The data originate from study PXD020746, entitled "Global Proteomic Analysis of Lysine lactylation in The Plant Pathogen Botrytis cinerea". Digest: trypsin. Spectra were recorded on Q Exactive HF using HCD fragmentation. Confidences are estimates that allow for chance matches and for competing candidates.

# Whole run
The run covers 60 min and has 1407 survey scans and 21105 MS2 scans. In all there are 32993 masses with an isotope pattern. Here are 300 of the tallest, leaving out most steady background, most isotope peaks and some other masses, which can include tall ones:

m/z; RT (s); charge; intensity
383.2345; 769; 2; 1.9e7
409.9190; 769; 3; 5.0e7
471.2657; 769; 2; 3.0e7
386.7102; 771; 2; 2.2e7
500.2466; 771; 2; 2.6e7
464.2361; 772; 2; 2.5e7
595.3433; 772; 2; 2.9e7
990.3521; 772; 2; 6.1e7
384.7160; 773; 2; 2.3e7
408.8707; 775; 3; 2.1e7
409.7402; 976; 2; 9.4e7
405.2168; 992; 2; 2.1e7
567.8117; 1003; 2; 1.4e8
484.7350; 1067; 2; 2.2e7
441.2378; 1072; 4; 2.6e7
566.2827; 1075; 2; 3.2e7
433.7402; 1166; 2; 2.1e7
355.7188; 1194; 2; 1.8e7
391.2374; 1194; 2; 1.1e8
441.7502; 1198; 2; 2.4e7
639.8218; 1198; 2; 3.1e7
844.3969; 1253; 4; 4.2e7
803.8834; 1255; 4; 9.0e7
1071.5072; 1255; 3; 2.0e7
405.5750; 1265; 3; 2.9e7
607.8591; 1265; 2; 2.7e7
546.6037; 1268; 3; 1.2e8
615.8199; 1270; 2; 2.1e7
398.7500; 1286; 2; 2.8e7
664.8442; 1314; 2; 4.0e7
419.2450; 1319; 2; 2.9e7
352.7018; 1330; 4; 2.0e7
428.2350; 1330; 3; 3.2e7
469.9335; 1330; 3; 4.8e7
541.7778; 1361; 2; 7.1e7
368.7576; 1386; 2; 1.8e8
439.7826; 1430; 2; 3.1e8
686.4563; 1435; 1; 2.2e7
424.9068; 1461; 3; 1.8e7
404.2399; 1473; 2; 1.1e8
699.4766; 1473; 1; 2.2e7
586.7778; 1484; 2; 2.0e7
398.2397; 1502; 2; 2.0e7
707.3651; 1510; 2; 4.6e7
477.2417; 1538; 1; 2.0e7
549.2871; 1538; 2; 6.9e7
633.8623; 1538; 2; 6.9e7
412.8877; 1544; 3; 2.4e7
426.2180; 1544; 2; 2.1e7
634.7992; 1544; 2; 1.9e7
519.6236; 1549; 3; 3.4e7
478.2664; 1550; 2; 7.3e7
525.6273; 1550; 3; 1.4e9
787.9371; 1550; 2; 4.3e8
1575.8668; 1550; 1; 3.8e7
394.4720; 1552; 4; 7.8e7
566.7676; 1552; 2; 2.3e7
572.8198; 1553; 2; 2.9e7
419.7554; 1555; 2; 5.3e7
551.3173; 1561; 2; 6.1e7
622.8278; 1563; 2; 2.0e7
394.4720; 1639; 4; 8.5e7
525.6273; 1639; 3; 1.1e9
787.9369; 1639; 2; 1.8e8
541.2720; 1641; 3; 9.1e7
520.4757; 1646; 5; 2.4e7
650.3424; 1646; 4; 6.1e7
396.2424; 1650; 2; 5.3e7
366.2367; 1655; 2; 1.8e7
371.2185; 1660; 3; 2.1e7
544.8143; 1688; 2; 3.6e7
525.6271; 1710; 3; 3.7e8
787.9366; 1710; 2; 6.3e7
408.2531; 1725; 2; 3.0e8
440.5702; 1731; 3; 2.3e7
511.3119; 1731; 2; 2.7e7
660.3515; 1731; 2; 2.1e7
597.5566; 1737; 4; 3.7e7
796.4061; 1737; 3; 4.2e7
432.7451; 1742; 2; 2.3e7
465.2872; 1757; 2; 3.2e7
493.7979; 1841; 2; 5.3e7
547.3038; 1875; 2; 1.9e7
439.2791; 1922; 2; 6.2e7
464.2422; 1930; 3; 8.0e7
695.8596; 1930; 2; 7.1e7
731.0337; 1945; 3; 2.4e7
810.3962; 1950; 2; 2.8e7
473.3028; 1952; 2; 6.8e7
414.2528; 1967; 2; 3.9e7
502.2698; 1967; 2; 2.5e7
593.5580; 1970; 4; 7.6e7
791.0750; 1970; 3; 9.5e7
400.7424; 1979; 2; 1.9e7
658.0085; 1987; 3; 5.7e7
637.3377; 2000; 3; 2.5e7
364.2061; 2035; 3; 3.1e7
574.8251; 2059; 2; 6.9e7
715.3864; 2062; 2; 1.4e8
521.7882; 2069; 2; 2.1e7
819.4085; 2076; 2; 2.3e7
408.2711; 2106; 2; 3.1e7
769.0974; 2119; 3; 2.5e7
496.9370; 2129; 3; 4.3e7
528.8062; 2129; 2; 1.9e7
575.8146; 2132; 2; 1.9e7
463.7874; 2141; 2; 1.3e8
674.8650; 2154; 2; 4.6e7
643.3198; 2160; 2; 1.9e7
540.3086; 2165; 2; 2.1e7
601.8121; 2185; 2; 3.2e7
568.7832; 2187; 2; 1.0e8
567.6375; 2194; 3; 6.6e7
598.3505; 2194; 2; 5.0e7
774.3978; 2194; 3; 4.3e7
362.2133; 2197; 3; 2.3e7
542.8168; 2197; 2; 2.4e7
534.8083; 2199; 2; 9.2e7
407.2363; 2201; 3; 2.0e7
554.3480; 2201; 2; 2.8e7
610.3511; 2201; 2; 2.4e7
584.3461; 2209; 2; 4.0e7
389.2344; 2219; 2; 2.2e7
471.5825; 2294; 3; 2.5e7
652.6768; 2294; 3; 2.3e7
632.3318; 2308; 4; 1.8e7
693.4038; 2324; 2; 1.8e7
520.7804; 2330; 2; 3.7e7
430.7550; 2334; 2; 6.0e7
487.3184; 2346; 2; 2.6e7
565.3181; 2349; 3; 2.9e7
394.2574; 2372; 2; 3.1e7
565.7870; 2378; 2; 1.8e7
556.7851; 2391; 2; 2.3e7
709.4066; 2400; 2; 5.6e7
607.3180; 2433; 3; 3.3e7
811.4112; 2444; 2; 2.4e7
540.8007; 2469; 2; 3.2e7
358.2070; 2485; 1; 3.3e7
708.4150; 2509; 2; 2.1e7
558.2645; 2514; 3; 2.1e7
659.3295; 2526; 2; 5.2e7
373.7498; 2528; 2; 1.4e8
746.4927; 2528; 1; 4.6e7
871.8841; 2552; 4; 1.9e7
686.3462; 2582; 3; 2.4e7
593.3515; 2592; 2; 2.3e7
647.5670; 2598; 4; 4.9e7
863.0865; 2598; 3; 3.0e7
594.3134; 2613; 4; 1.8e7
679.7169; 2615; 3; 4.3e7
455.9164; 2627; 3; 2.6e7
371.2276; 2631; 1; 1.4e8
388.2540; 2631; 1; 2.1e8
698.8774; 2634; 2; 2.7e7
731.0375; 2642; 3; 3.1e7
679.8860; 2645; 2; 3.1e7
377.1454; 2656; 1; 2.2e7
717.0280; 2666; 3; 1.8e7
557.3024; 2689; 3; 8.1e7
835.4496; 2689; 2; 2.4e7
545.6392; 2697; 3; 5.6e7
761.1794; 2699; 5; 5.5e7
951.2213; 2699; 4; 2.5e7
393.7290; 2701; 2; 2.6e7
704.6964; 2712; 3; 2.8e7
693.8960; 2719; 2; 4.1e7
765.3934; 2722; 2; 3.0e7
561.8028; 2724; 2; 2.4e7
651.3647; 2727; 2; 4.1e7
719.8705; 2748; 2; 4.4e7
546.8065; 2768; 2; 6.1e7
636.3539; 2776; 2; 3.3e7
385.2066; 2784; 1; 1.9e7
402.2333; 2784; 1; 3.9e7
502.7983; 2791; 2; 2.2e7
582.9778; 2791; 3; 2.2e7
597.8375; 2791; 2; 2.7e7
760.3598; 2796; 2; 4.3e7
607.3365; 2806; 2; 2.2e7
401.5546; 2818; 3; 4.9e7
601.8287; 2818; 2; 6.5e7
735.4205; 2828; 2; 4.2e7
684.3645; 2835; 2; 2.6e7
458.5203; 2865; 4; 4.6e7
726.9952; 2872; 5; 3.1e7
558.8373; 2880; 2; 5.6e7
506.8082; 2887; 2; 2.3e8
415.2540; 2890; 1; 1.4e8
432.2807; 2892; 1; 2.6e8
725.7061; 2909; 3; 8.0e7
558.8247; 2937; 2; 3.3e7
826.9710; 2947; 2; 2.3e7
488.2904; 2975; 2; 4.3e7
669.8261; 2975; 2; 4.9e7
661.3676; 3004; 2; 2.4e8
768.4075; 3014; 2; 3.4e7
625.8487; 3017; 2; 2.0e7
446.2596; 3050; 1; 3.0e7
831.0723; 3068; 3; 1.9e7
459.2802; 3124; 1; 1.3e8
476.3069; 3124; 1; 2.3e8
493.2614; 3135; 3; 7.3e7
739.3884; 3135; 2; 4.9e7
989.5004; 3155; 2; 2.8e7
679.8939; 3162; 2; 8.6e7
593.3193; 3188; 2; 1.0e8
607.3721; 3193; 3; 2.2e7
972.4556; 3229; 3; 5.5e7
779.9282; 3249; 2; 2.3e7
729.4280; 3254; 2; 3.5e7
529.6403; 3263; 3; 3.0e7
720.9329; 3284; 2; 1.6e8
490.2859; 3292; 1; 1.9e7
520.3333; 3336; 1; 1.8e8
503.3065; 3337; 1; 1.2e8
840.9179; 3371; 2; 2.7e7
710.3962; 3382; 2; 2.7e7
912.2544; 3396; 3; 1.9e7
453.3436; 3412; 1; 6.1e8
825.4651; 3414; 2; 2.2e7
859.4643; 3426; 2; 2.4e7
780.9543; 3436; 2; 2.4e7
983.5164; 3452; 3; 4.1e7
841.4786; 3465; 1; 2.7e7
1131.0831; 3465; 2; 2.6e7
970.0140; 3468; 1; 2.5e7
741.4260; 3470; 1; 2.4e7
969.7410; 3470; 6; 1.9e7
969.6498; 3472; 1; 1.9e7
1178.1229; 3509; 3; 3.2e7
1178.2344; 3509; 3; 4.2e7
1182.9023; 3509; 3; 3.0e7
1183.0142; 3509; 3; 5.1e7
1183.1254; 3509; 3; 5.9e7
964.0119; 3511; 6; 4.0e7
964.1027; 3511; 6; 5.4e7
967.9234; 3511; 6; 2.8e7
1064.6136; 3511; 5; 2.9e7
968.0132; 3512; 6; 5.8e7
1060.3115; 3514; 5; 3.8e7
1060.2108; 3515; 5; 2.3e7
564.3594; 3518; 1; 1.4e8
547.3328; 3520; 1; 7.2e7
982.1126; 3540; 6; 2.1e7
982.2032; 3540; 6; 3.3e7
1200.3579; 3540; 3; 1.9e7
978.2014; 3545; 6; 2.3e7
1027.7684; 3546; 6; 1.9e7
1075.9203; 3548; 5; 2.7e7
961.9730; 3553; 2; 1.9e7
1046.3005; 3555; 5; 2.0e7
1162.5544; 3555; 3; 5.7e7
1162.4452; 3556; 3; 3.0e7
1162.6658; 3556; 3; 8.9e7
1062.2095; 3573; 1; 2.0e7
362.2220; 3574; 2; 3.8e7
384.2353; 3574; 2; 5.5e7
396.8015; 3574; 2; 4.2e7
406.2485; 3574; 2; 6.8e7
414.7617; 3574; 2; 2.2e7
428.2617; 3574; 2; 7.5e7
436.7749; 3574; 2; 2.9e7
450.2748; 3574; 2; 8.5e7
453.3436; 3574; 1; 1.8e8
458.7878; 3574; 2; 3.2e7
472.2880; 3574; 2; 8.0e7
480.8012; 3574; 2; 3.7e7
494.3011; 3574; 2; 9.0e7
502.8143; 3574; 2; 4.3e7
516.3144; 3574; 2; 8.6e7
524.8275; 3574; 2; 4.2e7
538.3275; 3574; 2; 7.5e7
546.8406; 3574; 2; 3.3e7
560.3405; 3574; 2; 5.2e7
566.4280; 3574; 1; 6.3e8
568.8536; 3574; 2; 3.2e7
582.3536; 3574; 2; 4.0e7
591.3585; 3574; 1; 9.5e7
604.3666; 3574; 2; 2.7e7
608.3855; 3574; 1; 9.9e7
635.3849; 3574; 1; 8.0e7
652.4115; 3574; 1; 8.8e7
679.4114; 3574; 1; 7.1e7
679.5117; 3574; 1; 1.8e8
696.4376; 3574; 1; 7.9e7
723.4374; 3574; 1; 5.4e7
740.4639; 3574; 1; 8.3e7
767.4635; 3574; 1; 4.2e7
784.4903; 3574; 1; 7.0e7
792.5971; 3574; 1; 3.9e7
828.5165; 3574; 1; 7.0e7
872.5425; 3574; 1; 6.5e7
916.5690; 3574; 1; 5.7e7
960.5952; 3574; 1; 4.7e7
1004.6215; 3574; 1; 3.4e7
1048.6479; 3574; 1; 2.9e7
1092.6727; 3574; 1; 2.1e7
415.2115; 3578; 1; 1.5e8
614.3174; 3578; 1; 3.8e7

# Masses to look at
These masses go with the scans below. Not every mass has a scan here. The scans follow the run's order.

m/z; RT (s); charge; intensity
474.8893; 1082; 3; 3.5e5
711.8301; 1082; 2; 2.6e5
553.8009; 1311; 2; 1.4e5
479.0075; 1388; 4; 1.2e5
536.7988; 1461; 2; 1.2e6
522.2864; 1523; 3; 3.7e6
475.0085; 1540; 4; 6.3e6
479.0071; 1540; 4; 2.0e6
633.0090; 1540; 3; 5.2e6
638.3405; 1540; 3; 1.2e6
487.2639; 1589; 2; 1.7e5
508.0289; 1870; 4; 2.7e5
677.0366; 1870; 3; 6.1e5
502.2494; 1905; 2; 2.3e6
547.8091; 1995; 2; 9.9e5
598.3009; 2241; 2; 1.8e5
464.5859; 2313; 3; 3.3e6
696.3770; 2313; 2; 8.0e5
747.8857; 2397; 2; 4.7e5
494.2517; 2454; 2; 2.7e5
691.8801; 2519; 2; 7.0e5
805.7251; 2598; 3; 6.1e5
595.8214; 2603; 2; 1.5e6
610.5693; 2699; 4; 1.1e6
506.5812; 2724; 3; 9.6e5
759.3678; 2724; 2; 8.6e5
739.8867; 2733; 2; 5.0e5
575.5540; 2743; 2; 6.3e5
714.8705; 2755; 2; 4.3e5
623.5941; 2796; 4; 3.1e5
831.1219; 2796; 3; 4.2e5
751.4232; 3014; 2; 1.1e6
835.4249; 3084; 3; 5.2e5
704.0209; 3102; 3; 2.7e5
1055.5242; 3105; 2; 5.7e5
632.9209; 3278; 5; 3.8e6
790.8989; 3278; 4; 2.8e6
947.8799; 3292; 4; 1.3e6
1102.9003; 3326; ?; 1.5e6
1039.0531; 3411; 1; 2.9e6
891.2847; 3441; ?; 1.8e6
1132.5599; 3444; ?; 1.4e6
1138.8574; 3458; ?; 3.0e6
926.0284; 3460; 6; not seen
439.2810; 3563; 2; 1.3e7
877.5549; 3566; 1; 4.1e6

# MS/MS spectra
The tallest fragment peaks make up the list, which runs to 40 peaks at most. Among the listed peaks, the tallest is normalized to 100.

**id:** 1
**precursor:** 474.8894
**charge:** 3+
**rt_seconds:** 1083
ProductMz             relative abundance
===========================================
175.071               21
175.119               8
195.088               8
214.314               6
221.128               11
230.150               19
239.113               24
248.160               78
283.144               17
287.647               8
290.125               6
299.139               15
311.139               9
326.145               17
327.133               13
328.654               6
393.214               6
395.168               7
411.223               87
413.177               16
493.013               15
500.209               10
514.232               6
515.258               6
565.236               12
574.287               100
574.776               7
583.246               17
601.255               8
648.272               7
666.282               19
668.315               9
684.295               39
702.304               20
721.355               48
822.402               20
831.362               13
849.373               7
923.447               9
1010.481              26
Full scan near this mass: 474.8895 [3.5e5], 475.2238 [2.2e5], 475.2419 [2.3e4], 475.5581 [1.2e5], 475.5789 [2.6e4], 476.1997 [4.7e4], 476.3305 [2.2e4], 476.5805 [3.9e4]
Ions assigned:
248.160 y2 +TK
411.223 y3 +Y
574.287 y4 +Y
287.647 y4++
721.355 y5 +F
822.402 y6 +T
923.447 y7 +T
1010.481 y8 +S
668.315 y11++ +STH
175.071 b2 +SS
413.177 b4 +TH
500.209 b5 +S
601.255 b6 +T
702.304 b7 +T
849.373 b8 +F
230.150 y2-H2O
393.214 y3-H2O
395.168 b4-H2O
583.246 b6-H2O
684.295 b7-H2O
831.362 b8-H2O
239.113 TH internal
283.144 FY-CO internal
299.139 YY-CO internal
311.139 FY internal
326.145 STH internal
327.133 YY internal
Best match: SSTHSTTFYYTK - confident

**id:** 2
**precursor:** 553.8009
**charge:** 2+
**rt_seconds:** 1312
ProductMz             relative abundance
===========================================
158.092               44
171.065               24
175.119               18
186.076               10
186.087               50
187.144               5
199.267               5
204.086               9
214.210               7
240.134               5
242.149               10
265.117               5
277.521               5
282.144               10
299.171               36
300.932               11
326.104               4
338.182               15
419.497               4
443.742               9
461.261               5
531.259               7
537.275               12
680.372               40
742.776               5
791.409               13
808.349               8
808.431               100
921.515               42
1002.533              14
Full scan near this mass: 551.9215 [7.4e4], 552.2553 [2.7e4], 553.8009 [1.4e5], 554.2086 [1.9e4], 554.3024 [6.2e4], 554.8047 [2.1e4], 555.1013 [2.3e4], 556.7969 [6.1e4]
Ions assigned:
175.119 y1 +R
338.182 y2 +Y
680.372 y4 +QK[hydroxyisobutyryl]
808.431 y5 +Q
921.515 y6 +I
461.261 y6++
186.087 b2 +NA
299.171 b3 +I
791.409 y5-NH3
282.144 b3-NH3
537.275 b5-H2O
158.092 a2
242.149 IQ internal
Best match: NAIQQK[hydroxyisobutyryl]YR - fairly confident

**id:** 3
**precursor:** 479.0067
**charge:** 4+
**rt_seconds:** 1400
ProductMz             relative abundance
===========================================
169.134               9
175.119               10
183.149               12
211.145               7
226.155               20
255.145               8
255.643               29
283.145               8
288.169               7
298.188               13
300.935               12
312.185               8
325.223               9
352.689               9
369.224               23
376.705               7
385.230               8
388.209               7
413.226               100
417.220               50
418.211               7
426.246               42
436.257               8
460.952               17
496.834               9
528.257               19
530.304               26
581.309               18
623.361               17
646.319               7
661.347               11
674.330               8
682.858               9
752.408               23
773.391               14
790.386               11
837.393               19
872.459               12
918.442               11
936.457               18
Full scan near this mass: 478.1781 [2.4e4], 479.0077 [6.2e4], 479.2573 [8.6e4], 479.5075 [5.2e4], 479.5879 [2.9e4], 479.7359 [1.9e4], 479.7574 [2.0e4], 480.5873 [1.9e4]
Ions assigned:
175.119 y1 +R
369.224 y3 +PP
426.246 y4 +G
674.330 y6 +TM[Oxidation]
837.393 y7 +Y
936.457 y8 +V
581.309 y10++ +PK
413.226 b4
255.643 b5++ +P
623.361 b6 +L
312.185 b6++
752.408 b7 +E
376.705 b7++
255.145 y2-NH3
773.391 y7-CH4SO
872.459 y8-CH4SO
530.304 b10-NH3++
385.230 a4
183.149 PL-CO internal
211.145 PL internal
226.155 PK internal
325.223 PKV internal
Best match: ARGQPLEPKVYTM[Oxidation]GPPR - confident

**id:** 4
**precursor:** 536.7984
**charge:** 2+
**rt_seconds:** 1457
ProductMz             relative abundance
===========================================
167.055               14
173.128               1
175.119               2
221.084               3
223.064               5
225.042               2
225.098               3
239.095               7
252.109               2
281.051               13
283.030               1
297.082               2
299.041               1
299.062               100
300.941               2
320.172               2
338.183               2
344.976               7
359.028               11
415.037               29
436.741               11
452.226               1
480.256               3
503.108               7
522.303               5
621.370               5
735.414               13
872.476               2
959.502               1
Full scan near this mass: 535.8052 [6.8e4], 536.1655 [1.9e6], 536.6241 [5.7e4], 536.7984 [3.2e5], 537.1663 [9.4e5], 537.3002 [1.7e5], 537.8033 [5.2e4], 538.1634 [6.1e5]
Ions assigned:
175.119 y1 +R
522.303 y4 +AIY
621.370 y5 +V
872.476 y7 +HN
436.741 y7++
959.502 y8 +S
480.256 y8++
338.183 b3 +ISH
452.226 b4 +N
735.414 b7 +VAI
320.172 b3-H2O
173.128 a2
Best match: ISHNVAIYR - confident

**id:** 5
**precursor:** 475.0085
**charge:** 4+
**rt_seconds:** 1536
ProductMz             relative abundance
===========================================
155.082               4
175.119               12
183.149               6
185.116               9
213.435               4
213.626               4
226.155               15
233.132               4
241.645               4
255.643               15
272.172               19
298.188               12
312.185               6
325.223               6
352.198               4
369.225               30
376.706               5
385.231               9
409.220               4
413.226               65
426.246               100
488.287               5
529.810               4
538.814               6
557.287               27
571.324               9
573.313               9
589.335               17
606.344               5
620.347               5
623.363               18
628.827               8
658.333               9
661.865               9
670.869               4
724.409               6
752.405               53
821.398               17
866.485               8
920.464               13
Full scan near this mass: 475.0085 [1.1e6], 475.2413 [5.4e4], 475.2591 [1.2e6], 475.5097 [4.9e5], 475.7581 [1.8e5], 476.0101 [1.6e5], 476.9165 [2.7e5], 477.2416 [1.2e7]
Compared with scan 3, this peptide measures about 15.99 Da lighter. Shared peaks include scan 3's b5++, b6, b6++, b7, b7++, y1, y3 and y4. Moved by the same mass, divided by the ion's charge: scan 3's y6 to 658.333, y7 to 821.398, y8 to 920.464, y10++ to 573.313.
Ions assigned:
175.119 y1 +R
272.172 y2 +P
369.225 y3 +P
185.116 y3++
426.246 y4 +G
213.626 y4++
557.287 y5 +M
658.333 y6 +T
821.398 y7 +Y
920.464 y8 +V
573.313 y10++ +PK
413.226 b4
255.643 b5++ +P
623.363 b6 +L
312.185 b6++
752.405 b7 +E
376.706 b7++
538.814 b10++ +PKV
620.347 b11++ +Y
670.869 b12++ +T
352.198 y3-NH3
409.220 y4-NH3
628.827 y11-H2O++
529.810 b10-H2O++
661.865 b12-H2O++
385.231 a4
724.409 a7
155.082 GP internal
226.155 PK internal
325.223 PKV internal
488.287 PKVY internal
589.335 PKVYT internal
Best match: ARGQPLEPKVYTMGPPR - confident

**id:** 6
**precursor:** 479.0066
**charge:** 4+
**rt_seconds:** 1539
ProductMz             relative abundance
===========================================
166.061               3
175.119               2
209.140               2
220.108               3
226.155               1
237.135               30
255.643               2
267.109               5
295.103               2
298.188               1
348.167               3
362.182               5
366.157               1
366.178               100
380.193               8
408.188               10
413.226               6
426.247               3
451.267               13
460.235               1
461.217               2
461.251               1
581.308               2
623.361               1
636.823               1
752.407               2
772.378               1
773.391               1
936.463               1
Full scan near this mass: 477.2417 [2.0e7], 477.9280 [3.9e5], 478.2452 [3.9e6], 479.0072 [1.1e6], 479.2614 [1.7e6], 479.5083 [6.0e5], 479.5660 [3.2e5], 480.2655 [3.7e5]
The same precursor as scan 3, but 2 min later. Recurring here: scan 3's b4, b5++, b6, b7, y1, y4, y8 and y10++.
Ions assigned:
175.119 y1 +R
426.247 y4 +GPP
936.463 y8
581.308 y10++ +PK
461.251 y16++++
413.226 b4
255.643 b5++ +P
623.361 b6 +L
752.407 b7 +E
773.391 y7-CH4SO
636.823 y11-H2O++
Best match: ARGQPLEPKVYTM[Oxidation]GPPR - fairly confident

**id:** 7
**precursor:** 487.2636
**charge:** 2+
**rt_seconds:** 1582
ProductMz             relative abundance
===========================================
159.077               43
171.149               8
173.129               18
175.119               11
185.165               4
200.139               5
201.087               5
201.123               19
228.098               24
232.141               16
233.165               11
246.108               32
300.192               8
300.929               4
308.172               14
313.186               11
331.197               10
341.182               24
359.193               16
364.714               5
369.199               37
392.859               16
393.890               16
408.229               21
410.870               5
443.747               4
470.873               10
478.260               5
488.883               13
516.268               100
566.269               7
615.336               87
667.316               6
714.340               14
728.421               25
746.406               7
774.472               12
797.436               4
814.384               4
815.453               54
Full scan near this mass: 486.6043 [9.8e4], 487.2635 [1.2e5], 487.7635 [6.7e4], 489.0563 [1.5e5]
Ions assigned:
175.119 y1 +R
232.141 y2 +G
369.199 y3 +H
516.268 y4 +F
615.336 y5 +V
308.172 y5++
728.421 y6 +L
364.714 y6++
815.453 y7 +S
408.229 y7++
443.747 y8++ +A
159.077 b2 +SA
246.108 b3 +S
359.193 b4 +L
797.436 y7-H2O
228.098 b3-H2O
341.182 b4-H2O
331.197 a4
478.260 precursor-H2O++
173.129 SL-CO internal
201.123 SL internal
300.192 SLV internal
Best match: SASLVFHGR - confident

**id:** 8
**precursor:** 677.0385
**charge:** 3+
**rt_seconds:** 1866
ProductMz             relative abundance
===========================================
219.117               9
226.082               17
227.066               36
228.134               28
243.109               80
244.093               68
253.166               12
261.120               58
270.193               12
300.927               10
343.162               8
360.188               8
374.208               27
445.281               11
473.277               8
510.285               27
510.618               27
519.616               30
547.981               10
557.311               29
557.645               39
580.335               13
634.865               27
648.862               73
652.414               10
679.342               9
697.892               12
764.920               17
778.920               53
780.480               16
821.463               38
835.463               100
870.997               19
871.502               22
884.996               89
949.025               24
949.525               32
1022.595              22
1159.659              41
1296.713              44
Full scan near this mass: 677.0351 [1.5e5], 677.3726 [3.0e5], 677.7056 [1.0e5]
Ions assigned:
261.120 y2 +QN
360.188 y3 +V
473.277 y4 +L
270.193 b2 +IR
652.414 b6
780.480 b7 +Q
1022.595 b9 +IE
1159.659 b10 +H
580.335 b10++
1296.713 b11 +H
648.862 b11++
778.920 b13++ +PY
835.463 b14++ +L
884.996 b15++ +V
949.025 b16++ +Q
243.109 y2-H2O
244.093 y2-NH3
343.162 y3-NH3
253.166 b2-NH3
228.134 VQ internal
374.208 PYL internal
949.525 b16++ isotope
Best match: IRPATLQIEHHPYLVQN - confident

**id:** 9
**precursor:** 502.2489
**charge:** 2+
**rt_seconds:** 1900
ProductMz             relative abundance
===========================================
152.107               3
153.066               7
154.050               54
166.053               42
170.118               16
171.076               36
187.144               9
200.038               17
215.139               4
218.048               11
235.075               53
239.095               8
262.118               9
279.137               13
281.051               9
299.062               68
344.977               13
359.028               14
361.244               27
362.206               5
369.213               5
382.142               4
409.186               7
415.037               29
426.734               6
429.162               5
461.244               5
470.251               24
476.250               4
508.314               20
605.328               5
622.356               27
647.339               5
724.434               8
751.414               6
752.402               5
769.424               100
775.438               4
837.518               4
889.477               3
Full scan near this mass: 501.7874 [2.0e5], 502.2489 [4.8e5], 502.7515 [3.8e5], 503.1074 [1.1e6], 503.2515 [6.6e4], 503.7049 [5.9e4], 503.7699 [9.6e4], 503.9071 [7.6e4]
Ions assigned:
361.244 y2 +K[hydroxyisobutyryl]K
508.314 y3 +F
622.356 y4 +N
769.424 y5 +F
235.075 b2 +SM[Oxidation]
382.142 b3 +F
605.328 y4-NH3
752.402 y5-NH3
171.076 b2-CH4SO
470.251 precursor-CH4SO++
409.186 FNF internal
476.250 NFK[hydroxyisobutyryl] internal
Best match: SM[Oxidation]FNFK[hydroxyisobutyryl]K - fairly confident

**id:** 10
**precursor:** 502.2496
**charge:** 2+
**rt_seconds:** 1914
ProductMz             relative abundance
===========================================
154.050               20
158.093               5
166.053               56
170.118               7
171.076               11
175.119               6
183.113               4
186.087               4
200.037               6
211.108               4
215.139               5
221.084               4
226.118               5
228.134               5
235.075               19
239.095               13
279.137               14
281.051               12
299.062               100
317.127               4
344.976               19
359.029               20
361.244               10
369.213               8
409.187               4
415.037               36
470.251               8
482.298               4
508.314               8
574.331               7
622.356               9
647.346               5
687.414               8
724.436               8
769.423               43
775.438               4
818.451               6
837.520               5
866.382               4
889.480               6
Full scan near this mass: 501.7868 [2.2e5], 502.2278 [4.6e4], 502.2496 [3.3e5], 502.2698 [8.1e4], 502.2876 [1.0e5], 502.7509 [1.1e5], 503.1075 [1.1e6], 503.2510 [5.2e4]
Same precursor as scan 9 and at about the same time. Recurring here: scan 9's b2, y2, y3, y4 and y5.
Ions assigned:
361.244 y2 +K[hydroxyisobutyryl]K
508.314 y3 +F
622.356 y4 +N
769.423 y5 +F
235.075 b2 +SM[Oxidation]
171.076 b2-CH4SO
470.251 precursor-CH4SO++
Best match: SM[Oxidation]FNFK[hydroxyisobutyryl]K - fairly confident

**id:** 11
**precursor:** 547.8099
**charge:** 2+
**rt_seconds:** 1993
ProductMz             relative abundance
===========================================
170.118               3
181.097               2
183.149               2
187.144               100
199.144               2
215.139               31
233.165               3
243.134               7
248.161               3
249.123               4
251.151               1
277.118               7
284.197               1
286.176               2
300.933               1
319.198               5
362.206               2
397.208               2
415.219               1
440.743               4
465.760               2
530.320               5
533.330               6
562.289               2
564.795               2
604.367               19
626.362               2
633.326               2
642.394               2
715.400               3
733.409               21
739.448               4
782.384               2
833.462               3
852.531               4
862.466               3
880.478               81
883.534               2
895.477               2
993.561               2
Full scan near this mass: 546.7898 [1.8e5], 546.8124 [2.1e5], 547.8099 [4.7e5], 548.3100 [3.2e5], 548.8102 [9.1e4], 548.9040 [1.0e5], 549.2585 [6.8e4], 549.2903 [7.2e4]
Ions assigned:
248.161 y2 +TK
319.198 y3 +A
533.330 y4 +K[hydroxyisobutyryl]
604.367 y5 +A
733.409 y6 +E
880.478 y7 +F
440.743 y7++
993.561 y8 +L
215.139 b2 +TL
362.206 b3 +F
562.289 b5 +EA
715.400 y6-H2O
862.466 y7-H2O
187.144 a2
249.123 FE-CO internal
277.118 FE internal
286.176 AK[hydroxyisobutyryl] internal
397.208 EAK[hydroxyisobutyryl]-H2O internal
415.219 EAK[hydroxyisobutyryl] internal
Best match: TLFEAK[hydroxyisobutyryl]ATK - fairly confident

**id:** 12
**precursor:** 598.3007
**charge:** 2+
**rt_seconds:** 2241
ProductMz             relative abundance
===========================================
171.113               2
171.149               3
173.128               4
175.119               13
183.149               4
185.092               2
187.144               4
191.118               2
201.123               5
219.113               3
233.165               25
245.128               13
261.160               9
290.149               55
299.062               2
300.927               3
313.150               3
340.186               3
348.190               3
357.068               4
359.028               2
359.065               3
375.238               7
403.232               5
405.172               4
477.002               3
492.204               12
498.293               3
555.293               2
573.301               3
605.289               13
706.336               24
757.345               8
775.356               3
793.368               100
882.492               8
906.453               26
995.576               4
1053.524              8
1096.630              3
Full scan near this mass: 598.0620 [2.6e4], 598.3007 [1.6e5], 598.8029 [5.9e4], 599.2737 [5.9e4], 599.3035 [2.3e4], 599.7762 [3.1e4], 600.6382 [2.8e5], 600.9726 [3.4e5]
Ions assigned:
175.119 y1 +R
405.172 y3 +DD
492.204 y4 +S
605.289 y5 +I
706.336 y6 +T
793.368 y7 +S
1053.524 y9 +FI
290.149 b3 +AAF
403.232 b4 +I
906.453 b9
775.356 y7-H2O
573.301 b6-H2O
375.238 a4
173.128 IS-CO internal
191.118 AF-CO internal
201.123 IS internal
219.113 AF internal
233.165 FI-CO internal
261.160 FI internal
348.190 FIS internal
Best match: AAFISTISDDR - confident

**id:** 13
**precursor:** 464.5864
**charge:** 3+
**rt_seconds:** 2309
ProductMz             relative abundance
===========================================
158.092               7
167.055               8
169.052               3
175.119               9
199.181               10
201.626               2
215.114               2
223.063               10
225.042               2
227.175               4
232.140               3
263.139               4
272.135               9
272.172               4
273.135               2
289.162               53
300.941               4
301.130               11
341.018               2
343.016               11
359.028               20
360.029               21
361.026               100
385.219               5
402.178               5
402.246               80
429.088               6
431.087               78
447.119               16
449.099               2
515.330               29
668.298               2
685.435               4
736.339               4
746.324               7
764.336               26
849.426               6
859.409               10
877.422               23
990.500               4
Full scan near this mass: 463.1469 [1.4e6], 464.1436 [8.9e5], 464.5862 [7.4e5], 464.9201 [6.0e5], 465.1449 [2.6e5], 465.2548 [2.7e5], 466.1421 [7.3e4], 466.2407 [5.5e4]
Ions assigned:
175.119 y1 +R
232.140 y2 +G
289.162 y3 +G
402.246 y4 +I
201.626 y4++
515.330 y5 +I
685.435 y7 +GL
301.130 b2 +YH
402.178 b3 +T
764.336 b7
877.422 b8 +L
990.500 b9 +I
158.092 y1-NH3
215.114 y2-NH3
272.135 y3-NH3
385.219 y4-NH3
746.324 b7-H2O
859.409 b8-H2O
273.135 a2
736.339 a7
849.426 a8
199.181 LI-CO internal
227.175 LI internal
Best match: YHTFSAGLIIGGR - confident

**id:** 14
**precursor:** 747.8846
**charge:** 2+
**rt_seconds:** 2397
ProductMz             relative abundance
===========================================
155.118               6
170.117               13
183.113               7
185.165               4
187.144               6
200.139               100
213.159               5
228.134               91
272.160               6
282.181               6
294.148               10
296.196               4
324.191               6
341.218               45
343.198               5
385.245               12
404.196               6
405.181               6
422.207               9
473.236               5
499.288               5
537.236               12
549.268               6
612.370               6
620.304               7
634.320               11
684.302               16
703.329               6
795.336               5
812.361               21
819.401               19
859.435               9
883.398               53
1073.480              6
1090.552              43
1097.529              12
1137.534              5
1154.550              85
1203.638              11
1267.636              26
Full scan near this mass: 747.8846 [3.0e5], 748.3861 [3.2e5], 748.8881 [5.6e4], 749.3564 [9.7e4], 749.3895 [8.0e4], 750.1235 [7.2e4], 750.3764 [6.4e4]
Ions assigned:
294.148 y2 +M[Oxidation]K
422.207 y3 +Q
537.236 y4 +D
684.302 y5 +F
812.361 y6 +Q
883.398 y7 +A
1097.529 y8 +K[hydroxyisobutyryl]
549.268 y8++
1154.550 y9 +G
1267.636 y10 +I
634.320 y10++
228.134 b2 +NL
341.218 b3 +I
612.370 b5 +GK[hydroxyisobutyryl]
404.196 y3-H2O
405.181 y3-NH3
473.236 y4-CH4SO
620.304 y5-CH4SO
795.336 y6-NH3
819.401 y7-CH4SO
1090.552 y9-CH4SO
1137.534 y9-NH3
1203.638 y10-CH4SO
324.191 b3-NH3
200.139 a2
272.160 GK[hydroxyisobutyryl] internal
343.198 GK[hydroxyisobutyryl]A internal
385.245 IGK[hydroxyisobutyryl] internal
Best match: NLIGK[hydroxyisobutyryl]AQFDQM[Oxidation]K - fairly confident

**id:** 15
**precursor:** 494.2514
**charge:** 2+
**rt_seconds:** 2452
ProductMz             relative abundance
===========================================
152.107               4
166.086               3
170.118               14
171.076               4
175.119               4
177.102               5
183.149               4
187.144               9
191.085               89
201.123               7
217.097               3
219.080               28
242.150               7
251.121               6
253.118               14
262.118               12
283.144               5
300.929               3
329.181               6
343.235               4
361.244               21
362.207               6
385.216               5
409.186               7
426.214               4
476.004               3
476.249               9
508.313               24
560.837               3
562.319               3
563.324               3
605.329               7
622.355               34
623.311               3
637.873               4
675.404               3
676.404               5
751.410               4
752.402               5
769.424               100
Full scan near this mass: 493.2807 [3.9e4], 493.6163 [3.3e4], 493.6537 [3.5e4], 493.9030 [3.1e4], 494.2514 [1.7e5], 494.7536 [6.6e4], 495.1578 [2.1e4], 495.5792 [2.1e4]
Relative to scan 9, this peptide measures about 16.00 Da lighter. The peaks in common include scan 9's y2, y3, y4 and y5. Moved by the same mass: that scan's b2 to 219.080.
Ions assigned:
361.244 y2 +K[hydroxyisobutyryl]K
508.313 y3 +F
622.355 y4 +N
769.424 y5 +F
385.216 y5++
219.080 b2 +SM
343.235 y2-H2O
605.329 y4-NH3
752.402 y5-NH3
191.085 a2
262.118 FN internal
362.207 FK[hydroxyisobutyryl] internal
409.186 FNF internal
476.249 NFK[hydroxyisobutyryl] internal
Best match: SMFNFK[hydroxyisobutyryl]K - fairly confident or SMFNFKK[hydroxyisobutyryl] - doubtful
These differ only in where the modification sits.

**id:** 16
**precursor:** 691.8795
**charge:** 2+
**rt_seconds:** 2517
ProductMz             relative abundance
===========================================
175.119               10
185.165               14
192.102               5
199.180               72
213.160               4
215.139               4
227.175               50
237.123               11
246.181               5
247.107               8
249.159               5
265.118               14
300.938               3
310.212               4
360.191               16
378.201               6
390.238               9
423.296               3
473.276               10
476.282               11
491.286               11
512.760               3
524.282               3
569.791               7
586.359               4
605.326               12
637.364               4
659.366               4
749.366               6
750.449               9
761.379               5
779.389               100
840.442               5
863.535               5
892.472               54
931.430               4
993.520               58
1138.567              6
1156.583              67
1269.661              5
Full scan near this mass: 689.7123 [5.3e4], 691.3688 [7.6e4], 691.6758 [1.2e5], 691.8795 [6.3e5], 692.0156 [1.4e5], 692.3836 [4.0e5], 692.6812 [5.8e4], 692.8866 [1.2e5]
Ions assigned:
175.119 y1 +R
476.282 y4 +STI
605.326 y5 +E
779.389 y7 +SS
892.472 y8 +L
993.520 y9 +T
1156.583 y10 +Y
1269.661 y11 +L
227.175 b2 +LL
390.238 b3 +Y
491.286 b4 +T
761.379 y7-H2O
1138.567 y10-H2O
569.791 y10-H2O++
473.276 b4-H2O
586.359 b5-H2O
199.180 a2
215.139 TL internal
237.123 YT-CO internal
247.107 YT-H2O internal
265.118 YT internal
360.191 LYT-H2O internal
378.201 LYT internal
Best match: LLYTLSSESTIR - confident

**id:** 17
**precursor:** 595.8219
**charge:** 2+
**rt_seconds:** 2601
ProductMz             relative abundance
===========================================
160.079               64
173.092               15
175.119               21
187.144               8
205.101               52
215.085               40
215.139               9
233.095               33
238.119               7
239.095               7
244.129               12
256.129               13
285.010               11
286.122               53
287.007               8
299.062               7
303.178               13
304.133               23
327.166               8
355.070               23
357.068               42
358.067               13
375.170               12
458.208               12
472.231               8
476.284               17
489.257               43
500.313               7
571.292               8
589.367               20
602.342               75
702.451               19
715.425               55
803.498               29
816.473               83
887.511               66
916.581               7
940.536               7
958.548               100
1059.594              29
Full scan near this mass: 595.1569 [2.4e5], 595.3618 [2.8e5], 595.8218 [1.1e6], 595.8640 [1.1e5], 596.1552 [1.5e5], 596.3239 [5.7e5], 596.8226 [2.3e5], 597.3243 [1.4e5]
Ions assigned:
175.119 y1 +R
303.178 y2 +Q
489.257 y3 +W
602.342 y4 +I
715.425 y5 +I
816.473 y6 +T
887.511 y7 +A
958.548 y8 +A
1059.594 y9 +T
233.095 b2 +MT
304.133 b3 +A
375.170 b4 +A
472.231 y3-NH3
940.536 y8-H2O
215.085 b2-H2O
286.122 b3-H2O
458.208 b5-H2O
571.292 b6-H2O
205.101 a2
173.092 TA internal
187.144 TI-CO internal
215.139 TI internal
244.129 TAA internal
Best match: MTAATIIWQR - confident

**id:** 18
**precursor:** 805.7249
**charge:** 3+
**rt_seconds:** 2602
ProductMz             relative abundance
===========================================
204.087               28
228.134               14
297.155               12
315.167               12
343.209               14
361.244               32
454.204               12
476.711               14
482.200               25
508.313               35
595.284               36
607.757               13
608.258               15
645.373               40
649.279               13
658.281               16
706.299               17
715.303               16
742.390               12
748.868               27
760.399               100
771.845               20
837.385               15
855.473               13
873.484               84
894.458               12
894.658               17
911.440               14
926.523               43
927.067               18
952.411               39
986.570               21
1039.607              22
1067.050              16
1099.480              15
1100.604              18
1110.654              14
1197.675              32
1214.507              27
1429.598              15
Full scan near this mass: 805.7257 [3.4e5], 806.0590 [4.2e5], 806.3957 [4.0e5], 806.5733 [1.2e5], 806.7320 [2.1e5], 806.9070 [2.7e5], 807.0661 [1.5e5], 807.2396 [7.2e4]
Ions assigned:
361.244 y2 +K[hydroxyisobutyryl]K
508.313 y3 +F
645.373 y4 +H
760.399 y5 +D
873.484 y6 +L
986.570 y7 +L
1100.604 y8 +N
482.200 b5
595.284 b6 +L
837.385 b9 +GGQ
952.411 b10 +D
476.711 b10++
1099.480 b11 +F
1214.507 b12 +D
607.757 b12++
658.281 b13++ +T
1429.598 b14 +N
715.303 b14++
771.845 b15++ +L
742.390 y5-H2O
855.473 y6-H2O
649.279 b13-H2O++
706.299 b14-H2O++
454.204 a5
228.134 NL internal
608.258 b12++ isotope
Best match: AGDTHLGGQDFDTNLLDHFK[hydroxyisobutyryl]K - fairly confident

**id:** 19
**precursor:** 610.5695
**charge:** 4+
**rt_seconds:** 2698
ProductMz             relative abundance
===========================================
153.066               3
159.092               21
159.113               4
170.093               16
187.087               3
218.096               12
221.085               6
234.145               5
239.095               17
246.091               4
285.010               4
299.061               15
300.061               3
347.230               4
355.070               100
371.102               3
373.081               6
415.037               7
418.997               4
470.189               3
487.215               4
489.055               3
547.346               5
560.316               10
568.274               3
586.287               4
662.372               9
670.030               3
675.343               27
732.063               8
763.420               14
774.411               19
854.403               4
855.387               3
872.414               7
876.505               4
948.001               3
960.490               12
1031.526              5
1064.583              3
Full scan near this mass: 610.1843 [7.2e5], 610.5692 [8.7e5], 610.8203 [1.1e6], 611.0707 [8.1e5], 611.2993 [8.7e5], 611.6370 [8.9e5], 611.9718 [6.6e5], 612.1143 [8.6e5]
Ions assigned:
234.145 y2 +SK
347.230 y3 +L
547.346 y5 +SL
662.372 y6 +D
763.420 y7 +T
876.505 y8 +L
1064.583 y10 +ST
948.001 y17++
670.030 y18+++ +I
732.063 y20+++ +SV
246.091 b2 +NM
218.096 a2
Best match: NMSVIAHVDHGK[hydroxyisobutyryl]STLTDSLLSK - doubtful

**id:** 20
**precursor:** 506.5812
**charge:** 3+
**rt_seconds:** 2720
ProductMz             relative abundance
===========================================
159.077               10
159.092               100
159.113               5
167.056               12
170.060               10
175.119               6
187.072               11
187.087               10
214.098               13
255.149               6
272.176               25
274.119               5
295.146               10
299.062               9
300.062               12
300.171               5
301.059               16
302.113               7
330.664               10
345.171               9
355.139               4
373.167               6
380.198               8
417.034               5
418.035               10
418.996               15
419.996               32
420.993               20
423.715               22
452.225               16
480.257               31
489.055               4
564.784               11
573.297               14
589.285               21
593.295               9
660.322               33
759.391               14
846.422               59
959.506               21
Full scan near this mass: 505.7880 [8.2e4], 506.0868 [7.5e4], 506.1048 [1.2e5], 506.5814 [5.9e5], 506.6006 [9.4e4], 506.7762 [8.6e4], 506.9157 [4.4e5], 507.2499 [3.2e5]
Ions assigned:
175.119 y1 +R
452.225 y3 +YN
589.285 y4 +H
295.146 y4++
660.322 y5 +A
330.664 y5++
759.391 y6 +V
380.198 y6++
846.422 y7 +S
423.715 y7++
959.506 y8 +I
480.257 y8++
573.297 y9++ +W
187.072 b2 +AD
564.784 y9-NH3++
355.139 b3-H2O
159.077 a2
272.176 WI-CO internal
274.119 DW-CO internal
300.171 WI internal
302.113 DW internal
345.171 WW-CO internal
373.167 WW internal
159.092 imm. W
Best match: ADWWISVAHYNR - confident

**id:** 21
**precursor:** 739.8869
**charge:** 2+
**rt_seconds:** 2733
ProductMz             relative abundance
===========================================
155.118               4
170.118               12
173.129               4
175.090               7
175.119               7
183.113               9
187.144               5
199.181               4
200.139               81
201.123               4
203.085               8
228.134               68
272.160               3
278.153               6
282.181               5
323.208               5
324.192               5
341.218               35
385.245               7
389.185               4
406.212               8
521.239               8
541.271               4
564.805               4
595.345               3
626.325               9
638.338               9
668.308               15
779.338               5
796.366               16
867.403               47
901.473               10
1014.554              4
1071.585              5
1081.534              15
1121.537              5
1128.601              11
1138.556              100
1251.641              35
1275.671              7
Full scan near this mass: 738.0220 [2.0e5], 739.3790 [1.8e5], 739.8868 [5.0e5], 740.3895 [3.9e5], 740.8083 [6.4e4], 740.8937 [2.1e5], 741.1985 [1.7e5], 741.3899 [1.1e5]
Against scan 14, this peptide measures about 16.00 Da lighter. Shared peaks include that scan's b2 and b3. Moved by the same mass: scan 14's y2 to 278.153, y3 to 406.212, y4 to 521.239, y5 to 668.308, y6 to 796.366.
Ions assigned:
278.153 y2 +MK
406.212 y3 +Q
521.239 y4 +D
668.308 y5 +F
796.366 y6 +Q
867.403 y7 +A
1081.534 y8 +K[hydroxyisobutyryl]
541.271 y8++
1138.556 y9 +G
1251.641 y10 +I
626.325 y10++
228.134 b2 +NL
341.218 b3 +I
389.185 y3-NH3
779.338 y6-NH3
1121.537 y9-NH3
323.208 b3-H2O
324.192 b3-NH3
595.345 b5-NH3
200.139 a2
272.160 GK[hydroxyisobutyryl] internal
385.245 IGK[hydroxyisobutyryl] internal
Best match: NLIGK[hydroxyisobutyryl]AQFDQMK - fairly confident

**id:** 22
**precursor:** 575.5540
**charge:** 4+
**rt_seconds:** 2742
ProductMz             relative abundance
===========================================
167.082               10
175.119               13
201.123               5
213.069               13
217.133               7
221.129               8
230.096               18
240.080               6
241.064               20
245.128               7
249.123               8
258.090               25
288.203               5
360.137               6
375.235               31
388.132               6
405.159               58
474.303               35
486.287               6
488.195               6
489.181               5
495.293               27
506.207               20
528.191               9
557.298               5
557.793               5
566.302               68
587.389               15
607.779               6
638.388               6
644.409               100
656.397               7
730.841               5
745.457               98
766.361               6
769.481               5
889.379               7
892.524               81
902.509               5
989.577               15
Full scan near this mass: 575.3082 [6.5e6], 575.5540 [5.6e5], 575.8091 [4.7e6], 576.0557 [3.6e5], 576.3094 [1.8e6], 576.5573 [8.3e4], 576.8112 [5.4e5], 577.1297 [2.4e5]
Ions assigned: none
Best match: no confident match

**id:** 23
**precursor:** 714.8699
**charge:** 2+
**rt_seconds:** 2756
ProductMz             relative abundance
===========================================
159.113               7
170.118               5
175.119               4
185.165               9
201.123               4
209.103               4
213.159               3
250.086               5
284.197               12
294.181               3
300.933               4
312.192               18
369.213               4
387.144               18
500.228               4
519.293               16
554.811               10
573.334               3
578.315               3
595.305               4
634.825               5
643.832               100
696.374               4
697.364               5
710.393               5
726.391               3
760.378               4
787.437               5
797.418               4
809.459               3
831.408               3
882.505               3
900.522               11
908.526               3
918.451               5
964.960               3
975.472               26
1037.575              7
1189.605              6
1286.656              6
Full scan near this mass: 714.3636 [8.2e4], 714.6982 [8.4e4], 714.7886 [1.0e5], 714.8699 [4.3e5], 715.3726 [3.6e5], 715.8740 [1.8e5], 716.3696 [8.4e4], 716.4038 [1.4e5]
Ions assigned:
250.086 y2 +AC[Carbamidomethyl]
387.144 y3 +H
500.228 y4 +L
760.378 y6 +FL
918.451 y8 +SA
975.472 y9 +G
1189.605 y10 +K[hydroxyisobutyryl]
595.305 y10++
1286.656 y11 +P
643.832 y11++
634.825 y11-H2O++
209.103 HA internal
284.197 PK[hydroxyisobutyryl]-CO internal
312.192 PK[hydroxyisobutyryl] internal
369.213 PK[hydroxyisobutyryl]G internal
Best match: AAPK[hydroxyisobutyryl]GSAFLLHAC[Carbamidomethyl] - fairly confident

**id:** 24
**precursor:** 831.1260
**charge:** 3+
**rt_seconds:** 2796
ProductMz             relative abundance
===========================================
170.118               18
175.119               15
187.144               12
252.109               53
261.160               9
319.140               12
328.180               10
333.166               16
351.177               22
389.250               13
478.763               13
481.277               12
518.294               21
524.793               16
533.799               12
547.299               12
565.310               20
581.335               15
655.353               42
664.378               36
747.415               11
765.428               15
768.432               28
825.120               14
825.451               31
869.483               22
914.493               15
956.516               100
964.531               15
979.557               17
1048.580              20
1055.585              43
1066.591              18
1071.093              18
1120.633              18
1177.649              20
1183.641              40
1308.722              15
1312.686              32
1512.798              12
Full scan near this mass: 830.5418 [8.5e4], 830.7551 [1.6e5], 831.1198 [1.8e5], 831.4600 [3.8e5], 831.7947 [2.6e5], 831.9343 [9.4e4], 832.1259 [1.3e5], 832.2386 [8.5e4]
Ions assigned:
175.119 y1 +R
389.250 y3 +TI
518.294 y4 +E
655.353 y5 +H
328.180 y5++
768.432 y6 +L
869.483 y7 +T
956.516 y8 +S
478.763 y8++
1055.585 y9 +V
1183.641 y10 +Q
1312.686 y11 +E
1512.798 y13 +SL
914.493 y15++ +TK[hydroxyisobutyryl]
1071.093 y18++ +TIV
1120.633 y19++ +V
1177.649 y20++ +N
252.109 b2 +HN
351.177 b3 +V
565.310 b5 +TI
664.378 b6 +V
765.428 b7 +T
979.557 b8 +K[hydroxyisobutyryl]
1066.591 b9 +S
533.799 b9++
1308.722 b11 +LE
333.166 b3-H2O
547.299 b5-H2O
747.415 b7-H2O
481.277 b8-H2O++
1048.580 b9-H2O
524.793 b9-H2O++
581.335 b10-H2O++
825.120 precursor-H2O+++
825.451 precursor-NH3+++
Best match: HNVTIVTK[hydroxyisobutyryl]SLEQVSTLHETIR - fairly confident

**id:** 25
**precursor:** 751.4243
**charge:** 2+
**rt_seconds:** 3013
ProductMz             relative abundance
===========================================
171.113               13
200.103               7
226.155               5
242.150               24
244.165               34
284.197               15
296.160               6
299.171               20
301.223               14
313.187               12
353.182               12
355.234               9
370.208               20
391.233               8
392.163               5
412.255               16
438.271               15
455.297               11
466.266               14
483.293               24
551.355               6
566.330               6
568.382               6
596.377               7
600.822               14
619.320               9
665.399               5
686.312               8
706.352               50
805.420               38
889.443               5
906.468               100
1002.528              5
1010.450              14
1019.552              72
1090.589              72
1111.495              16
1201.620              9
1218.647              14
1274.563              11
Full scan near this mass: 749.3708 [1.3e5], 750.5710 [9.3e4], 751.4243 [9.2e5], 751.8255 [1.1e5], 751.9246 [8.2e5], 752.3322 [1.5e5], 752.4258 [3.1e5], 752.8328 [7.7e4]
Ions assigned:
244.165 y2 +PK
391.233 y3 +F
619.320 y5 +NN
706.352 y6 +S
805.420 y7 +V
906.468 y8 +T
1019.552 y9 +L
1090.589 y10 +A
1218.647 y11 +Q
171.113 b2 +LG
284.197 b3 +L
412.255 b4 +Q
483.293 b5 +A
596.377 b6 +L
226.155 y2-H2O
889.443 y8-NH3
1002.528 y9-NH3
1201.620 y11-NH3
600.822 y11-H2O++
466.266 b5-NH3
455.297 a5
568.382 a6
200.103 QA internal
242.150 LQ internal
299.171 GLQ internal
313.187 LQA internal
370.208 GLQA internal
Best match: LGLQALTVSNNFPK - confident

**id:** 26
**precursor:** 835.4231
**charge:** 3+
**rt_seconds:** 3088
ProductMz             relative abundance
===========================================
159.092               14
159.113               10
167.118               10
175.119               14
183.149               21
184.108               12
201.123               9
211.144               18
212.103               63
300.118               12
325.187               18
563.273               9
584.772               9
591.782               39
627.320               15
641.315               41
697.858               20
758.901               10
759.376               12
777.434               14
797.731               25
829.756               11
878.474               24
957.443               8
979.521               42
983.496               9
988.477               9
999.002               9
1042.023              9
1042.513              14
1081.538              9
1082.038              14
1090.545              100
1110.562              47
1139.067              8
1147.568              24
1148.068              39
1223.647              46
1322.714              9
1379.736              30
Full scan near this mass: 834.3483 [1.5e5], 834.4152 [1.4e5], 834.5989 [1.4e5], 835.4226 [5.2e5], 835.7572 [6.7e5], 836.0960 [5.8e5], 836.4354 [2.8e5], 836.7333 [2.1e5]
Ions assigned:
175.119 y1 +R
777.434 y6
878.474 y7 +T
979.521 y8 +T
1110.562 y9 +M
1223.647 y10 +L
1322.714 y11 +V
1379.736 y12 +G
758.901 y13++ +H
1042.023 y18++
1090.545 y19++ +P
1147.568 y20++ +N
797.731 y21+++ +P
211.144 b2 +IP
325.187 b3 +N
988.477 b9
563.273 b10++ +H
591.782 b11++ +G
641.315 b12++ +V
697.858 b13++ +L
1081.538 y19-H2O++
1082.038 y19-NH3++
183.149 a2
829.756 precursor-NH3+++
184.108 PN-CO internal
212.103 PN internal
1148.068 y20++ isotope
Best match: IPNPSTNYTHGVLMTTNFVLER - confident

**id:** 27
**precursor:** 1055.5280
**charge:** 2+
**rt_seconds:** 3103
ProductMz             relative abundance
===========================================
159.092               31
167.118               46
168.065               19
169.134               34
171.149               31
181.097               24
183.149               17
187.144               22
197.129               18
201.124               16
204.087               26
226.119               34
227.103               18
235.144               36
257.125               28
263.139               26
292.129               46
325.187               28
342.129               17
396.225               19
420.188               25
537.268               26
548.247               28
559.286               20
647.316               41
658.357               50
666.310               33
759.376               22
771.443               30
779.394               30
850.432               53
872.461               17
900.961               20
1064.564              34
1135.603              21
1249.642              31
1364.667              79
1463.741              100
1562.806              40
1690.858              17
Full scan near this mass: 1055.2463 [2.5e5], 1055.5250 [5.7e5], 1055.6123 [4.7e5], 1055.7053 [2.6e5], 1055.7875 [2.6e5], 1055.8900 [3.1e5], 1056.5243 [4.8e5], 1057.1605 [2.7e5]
Ions assigned:
537.268 y4
666.310 y5 +E
779.394 y6 +L
850.432 y7 +A
1064.564 y8 +K[hydroxyisobutyryl]
1135.603 y9 +A
1249.642 y10 +N
1364.667 y11 +D
1463.741 y12 +V
1562.806 y13 +V
1690.858 y14 +Q
292.129 b2 +YQ
420.188 b3 +Q
548.247 b4 +Q
647.316 b5 +V
900.961 y15-H2O++
257.125 QQ internal
Best match: YQQQVVDNAK[hydroxyisobutyryl]ALENEFK - fairly confident

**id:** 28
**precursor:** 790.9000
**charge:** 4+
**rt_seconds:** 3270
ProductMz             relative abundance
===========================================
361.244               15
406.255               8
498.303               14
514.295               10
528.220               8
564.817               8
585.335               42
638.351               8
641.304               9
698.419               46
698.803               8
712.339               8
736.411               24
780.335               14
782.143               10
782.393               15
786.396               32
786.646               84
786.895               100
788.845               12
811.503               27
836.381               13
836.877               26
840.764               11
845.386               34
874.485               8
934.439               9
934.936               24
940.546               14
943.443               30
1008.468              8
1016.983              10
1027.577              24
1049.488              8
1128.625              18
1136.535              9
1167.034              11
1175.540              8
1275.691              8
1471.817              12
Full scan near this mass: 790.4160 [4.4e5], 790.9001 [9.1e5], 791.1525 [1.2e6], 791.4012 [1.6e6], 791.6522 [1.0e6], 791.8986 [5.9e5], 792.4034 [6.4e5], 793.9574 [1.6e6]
Ions assigned:
361.244 y2 +K[hydroxyisobutyryl]K
498.303 y3 +H
585.335 y4 +S
698.419 y5 +L
811.503 y6 +I
406.255 y6++
940.546 y7 +E
1027.577 y8 +S
514.295 y8++
1128.625 y9 +T
564.817 y9++
1275.691 y10 +F
638.351 y10++
1471.817 y12 +PV
736.411 y12++
874.485 y14++ +YI
840.764 y22+++
528.220 b4
641.304 b5 +I
712.339 b6 +A
788.845 b14++
845.386 b15++ +I
943.443 b17++ +PV
1016.983 b18++ +F
1175.540 b21++ +TSE
698.803 b13-NH3++
780.335 b14-NH3++
836.381 b15-H2O++
836.877 b15-NH3++
934.439 b17-H2O++
934.936 b17-NH3++
1008.468 b18-NH3++
1167.034 b21-NH3++
786.396 precursor-H2O++++
786.646 precursor-NH3++++
786.895 precursor-NH3++++ isotope
Best match: QDFHIAGESYAGHYIPVFTSEILSHK[hydroxyisobutyryl]K - fairly confident

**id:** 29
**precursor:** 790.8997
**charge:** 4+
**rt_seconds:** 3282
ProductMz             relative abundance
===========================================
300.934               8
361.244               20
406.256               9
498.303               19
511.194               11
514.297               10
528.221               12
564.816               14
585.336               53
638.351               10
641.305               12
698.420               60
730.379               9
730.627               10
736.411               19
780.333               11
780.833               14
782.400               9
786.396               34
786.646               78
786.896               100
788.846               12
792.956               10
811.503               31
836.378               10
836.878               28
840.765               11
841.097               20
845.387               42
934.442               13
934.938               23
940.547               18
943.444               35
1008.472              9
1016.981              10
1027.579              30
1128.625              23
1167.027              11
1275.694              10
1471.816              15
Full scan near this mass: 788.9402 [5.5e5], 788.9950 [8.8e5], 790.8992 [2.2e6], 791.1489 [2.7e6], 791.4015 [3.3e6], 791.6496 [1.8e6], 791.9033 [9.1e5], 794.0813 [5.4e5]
The same precursor as scan 28 and at about the same time. Recurring here: scan 28's y8++, y9, y9++, y10, y10++, y12, y12++ and y22+++.
Ions assigned:
361.244 y2 +K[hydroxyisobutyryl]K
498.303 y3 +H
585.336 y4 +S
698.420 y5 +L
811.503 y6 +I
406.256 y6++
940.547 y7 +E
1027.579 y8 +S
514.297 y8++
1128.625 y9 +T
564.816 y9++
1275.694 y10 +F
638.351 y10++
1471.816 y12 +PV
736.411 y12++
792.956 y13++ +I
840.765 y22+++
528.221 b4
641.305 b5 +I
788.846 b14++
845.387 b15++ +I
943.444 b17++ +PV
1016.981 b18++ +F
511.194 b4-NH3
780.333 b14-NH3++
836.378 b15-H2O++
836.878 b15-NH3++
934.442 b17-H2O++
934.938 b17-NH3++
1008.472 b18-NH3++
1167.027 b21-NH3++
786.396 precursor-H2O++++
786.646 precursor-NH3++++
780.833 b14-NH3++ isotope
786.896 precursor-NH3++++ isotope
841.097 y22+++ isotope
Best match: QDFHIAGESYAGHYIPVFTSEILSHK[hydroxyisobutyryl]K - fairly confident

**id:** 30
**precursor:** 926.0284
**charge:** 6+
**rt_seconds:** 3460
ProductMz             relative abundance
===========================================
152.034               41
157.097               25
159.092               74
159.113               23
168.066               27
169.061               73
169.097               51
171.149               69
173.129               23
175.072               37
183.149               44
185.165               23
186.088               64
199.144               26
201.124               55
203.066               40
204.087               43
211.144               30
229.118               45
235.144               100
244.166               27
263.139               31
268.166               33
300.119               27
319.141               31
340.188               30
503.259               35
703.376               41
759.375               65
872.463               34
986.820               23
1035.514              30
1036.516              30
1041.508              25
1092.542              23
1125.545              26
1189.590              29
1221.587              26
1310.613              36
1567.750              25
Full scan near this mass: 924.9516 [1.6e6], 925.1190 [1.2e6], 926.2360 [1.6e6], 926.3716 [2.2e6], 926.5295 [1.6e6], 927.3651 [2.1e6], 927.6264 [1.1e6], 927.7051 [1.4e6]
Ions assigned: none
Best match: unidentified

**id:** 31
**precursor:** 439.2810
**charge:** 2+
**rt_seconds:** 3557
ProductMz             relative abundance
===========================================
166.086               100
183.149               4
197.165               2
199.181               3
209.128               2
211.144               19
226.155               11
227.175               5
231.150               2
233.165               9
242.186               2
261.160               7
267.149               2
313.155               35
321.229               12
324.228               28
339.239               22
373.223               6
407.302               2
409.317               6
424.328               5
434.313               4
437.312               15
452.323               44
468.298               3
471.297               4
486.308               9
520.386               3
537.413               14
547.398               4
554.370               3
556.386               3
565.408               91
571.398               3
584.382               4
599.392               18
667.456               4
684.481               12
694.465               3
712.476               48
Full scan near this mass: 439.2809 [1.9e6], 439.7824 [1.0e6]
Ions assigned:
166.086 y1 +F
313.155 y2 +F
226.155 b2 +KP
339.239 b3 +L
452.323 b4 +I
565.408 b5 +I
712.476 b6 +F
209.128 b2-NH3
321.229 b3-H2O
434.313 b4-H2O
547.398 b5-H2O
694.465 b6-H2O
424.328 a4
537.413 a5
684.481 a6
183.149 PL-CO internal
199.181 LI-CO internal
211.144 PL internal
227.175 LI internal
233.165 IF-CO internal
261.160 IF internal
324.228 PLI internal
437.312 PLII internal
584.382 PLIIF internal
Best match: KPLIIFF - confident

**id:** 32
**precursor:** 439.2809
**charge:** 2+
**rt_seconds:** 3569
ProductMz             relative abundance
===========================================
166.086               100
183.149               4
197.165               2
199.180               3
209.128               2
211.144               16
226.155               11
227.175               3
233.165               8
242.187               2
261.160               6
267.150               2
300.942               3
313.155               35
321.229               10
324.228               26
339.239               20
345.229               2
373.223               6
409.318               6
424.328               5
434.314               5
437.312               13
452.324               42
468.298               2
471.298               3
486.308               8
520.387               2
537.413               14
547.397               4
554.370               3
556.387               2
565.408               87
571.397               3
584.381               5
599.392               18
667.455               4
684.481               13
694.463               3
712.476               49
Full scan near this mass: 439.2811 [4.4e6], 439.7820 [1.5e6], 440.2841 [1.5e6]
The same precursor as scan 31 and at about the same time. Recurring here: that scan's b2, b3, b4, b5, b6, y1 and y2.
Ions assigned:
166.086 y1 +F
313.155 y2 +F
226.155 b2 +KP
339.239 b3 +L
452.324 b4 +I
565.408 b5 +I
712.476 b6 +F
209.128 b2-NH3
321.229 b3-H2O
434.314 b4-H2O
547.397 b5-H2O
694.463 b6-H2O
424.328 a4
537.413 a5
684.481 a6
183.149 PL-CO internal
199.180 LI-CO internal
211.144 PL internal
227.175 LI internal
233.165 IF-CO internal
261.160 IF internal
324.228 PLI internal
437.312 PLII internal
584.381 PLIIF internal
Best match: KPLIIFF - confident

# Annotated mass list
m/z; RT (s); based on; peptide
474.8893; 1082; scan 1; SSTHSTTFYYTK
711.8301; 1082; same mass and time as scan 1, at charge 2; SSTHSTTFYYTK
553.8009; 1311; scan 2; NAIQQK[hydroxyisobutyryl]YR
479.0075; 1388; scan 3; ARGQPLEPKVYTM[Oxidation]GPPR
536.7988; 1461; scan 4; ISHNVAIYR
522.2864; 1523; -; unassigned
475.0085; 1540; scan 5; ARGQPLEPKVYTMGPPR
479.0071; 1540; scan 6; ARGQPLEPKVYTM[Oxidation]GPPR
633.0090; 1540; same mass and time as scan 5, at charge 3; ARGQPLEPKVYTMGPPR
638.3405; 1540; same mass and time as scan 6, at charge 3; ARGQPLEPKVYTM[Oxidation]GPPR
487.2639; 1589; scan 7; SASLVFHGR
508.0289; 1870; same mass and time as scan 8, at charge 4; IRPATLQIEHHPYLVQN
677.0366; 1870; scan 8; IRPATLQIEHHPYLVQN
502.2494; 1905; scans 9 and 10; SM[Oxidation]FNFK[hydroxyisobutyryl]K
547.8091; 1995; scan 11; TLFEAK[hydroxyisobutyryl]ATK
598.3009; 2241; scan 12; AAFISTISDDR
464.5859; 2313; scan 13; YHTFSAGLIIGGR
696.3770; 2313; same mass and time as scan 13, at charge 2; YHTFSAGLIIGGR
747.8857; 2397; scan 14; NLIGK[hydroxyisobutyryl]AQFDQM[Oxidation]K
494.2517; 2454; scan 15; SMFNFK[hydroxyisobutyryl]K (site uncertain)
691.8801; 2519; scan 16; LLYTLSSESTIR
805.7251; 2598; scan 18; AGDTHLGGQDFDTNLLDHFK[hydroxyisobutyryl]K
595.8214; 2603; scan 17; MTAATIIWQR
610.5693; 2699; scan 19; NMSVIAHVDHGK[hydroxyisobutyryl]STLTDSLLSK (only a guess)
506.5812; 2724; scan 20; ADWWISVAHYNR
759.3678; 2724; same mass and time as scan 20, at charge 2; ADWWISVAHYNR
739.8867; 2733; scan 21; NLIGK[hydroxyisobutyryl]AQFDQMK
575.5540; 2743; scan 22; unassigned
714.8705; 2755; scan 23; AAPK[hydroxyisobutyryl]GSAFLLHAC[Carbamidomethyl]
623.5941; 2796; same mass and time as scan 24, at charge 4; HNVTIVTK[hydroxyisobutyryl]SLEQVSTLHETIR
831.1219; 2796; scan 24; HNVTIVTK[hydroxyisobutyryl]SLEQVSTLHETIR
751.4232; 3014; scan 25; LGLQALTVSNNFPK
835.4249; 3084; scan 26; IPNPSTNYTHGVLMTTNFVLER
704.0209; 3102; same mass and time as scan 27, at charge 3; YQQQVVDNAK[hydroxyisobutyryl]ALENEFK
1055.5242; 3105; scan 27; YQQQVVDNAK[hydroxyisobutyryl]ALENEFK
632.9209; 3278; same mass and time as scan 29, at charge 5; QDFHIAGESYAGHYIPVFTSEILSHK[hydroxyisobutyryl]K
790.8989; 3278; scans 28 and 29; QDFHIAGESYAGHYIPVFTSEILSHK[hydroxyisobutyryl]K
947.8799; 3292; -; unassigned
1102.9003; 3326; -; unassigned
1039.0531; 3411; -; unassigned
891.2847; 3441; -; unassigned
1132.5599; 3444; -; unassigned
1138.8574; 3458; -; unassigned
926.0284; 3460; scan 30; unassigned
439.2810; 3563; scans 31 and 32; KPLIIFF
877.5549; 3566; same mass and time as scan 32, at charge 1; KPLIIFF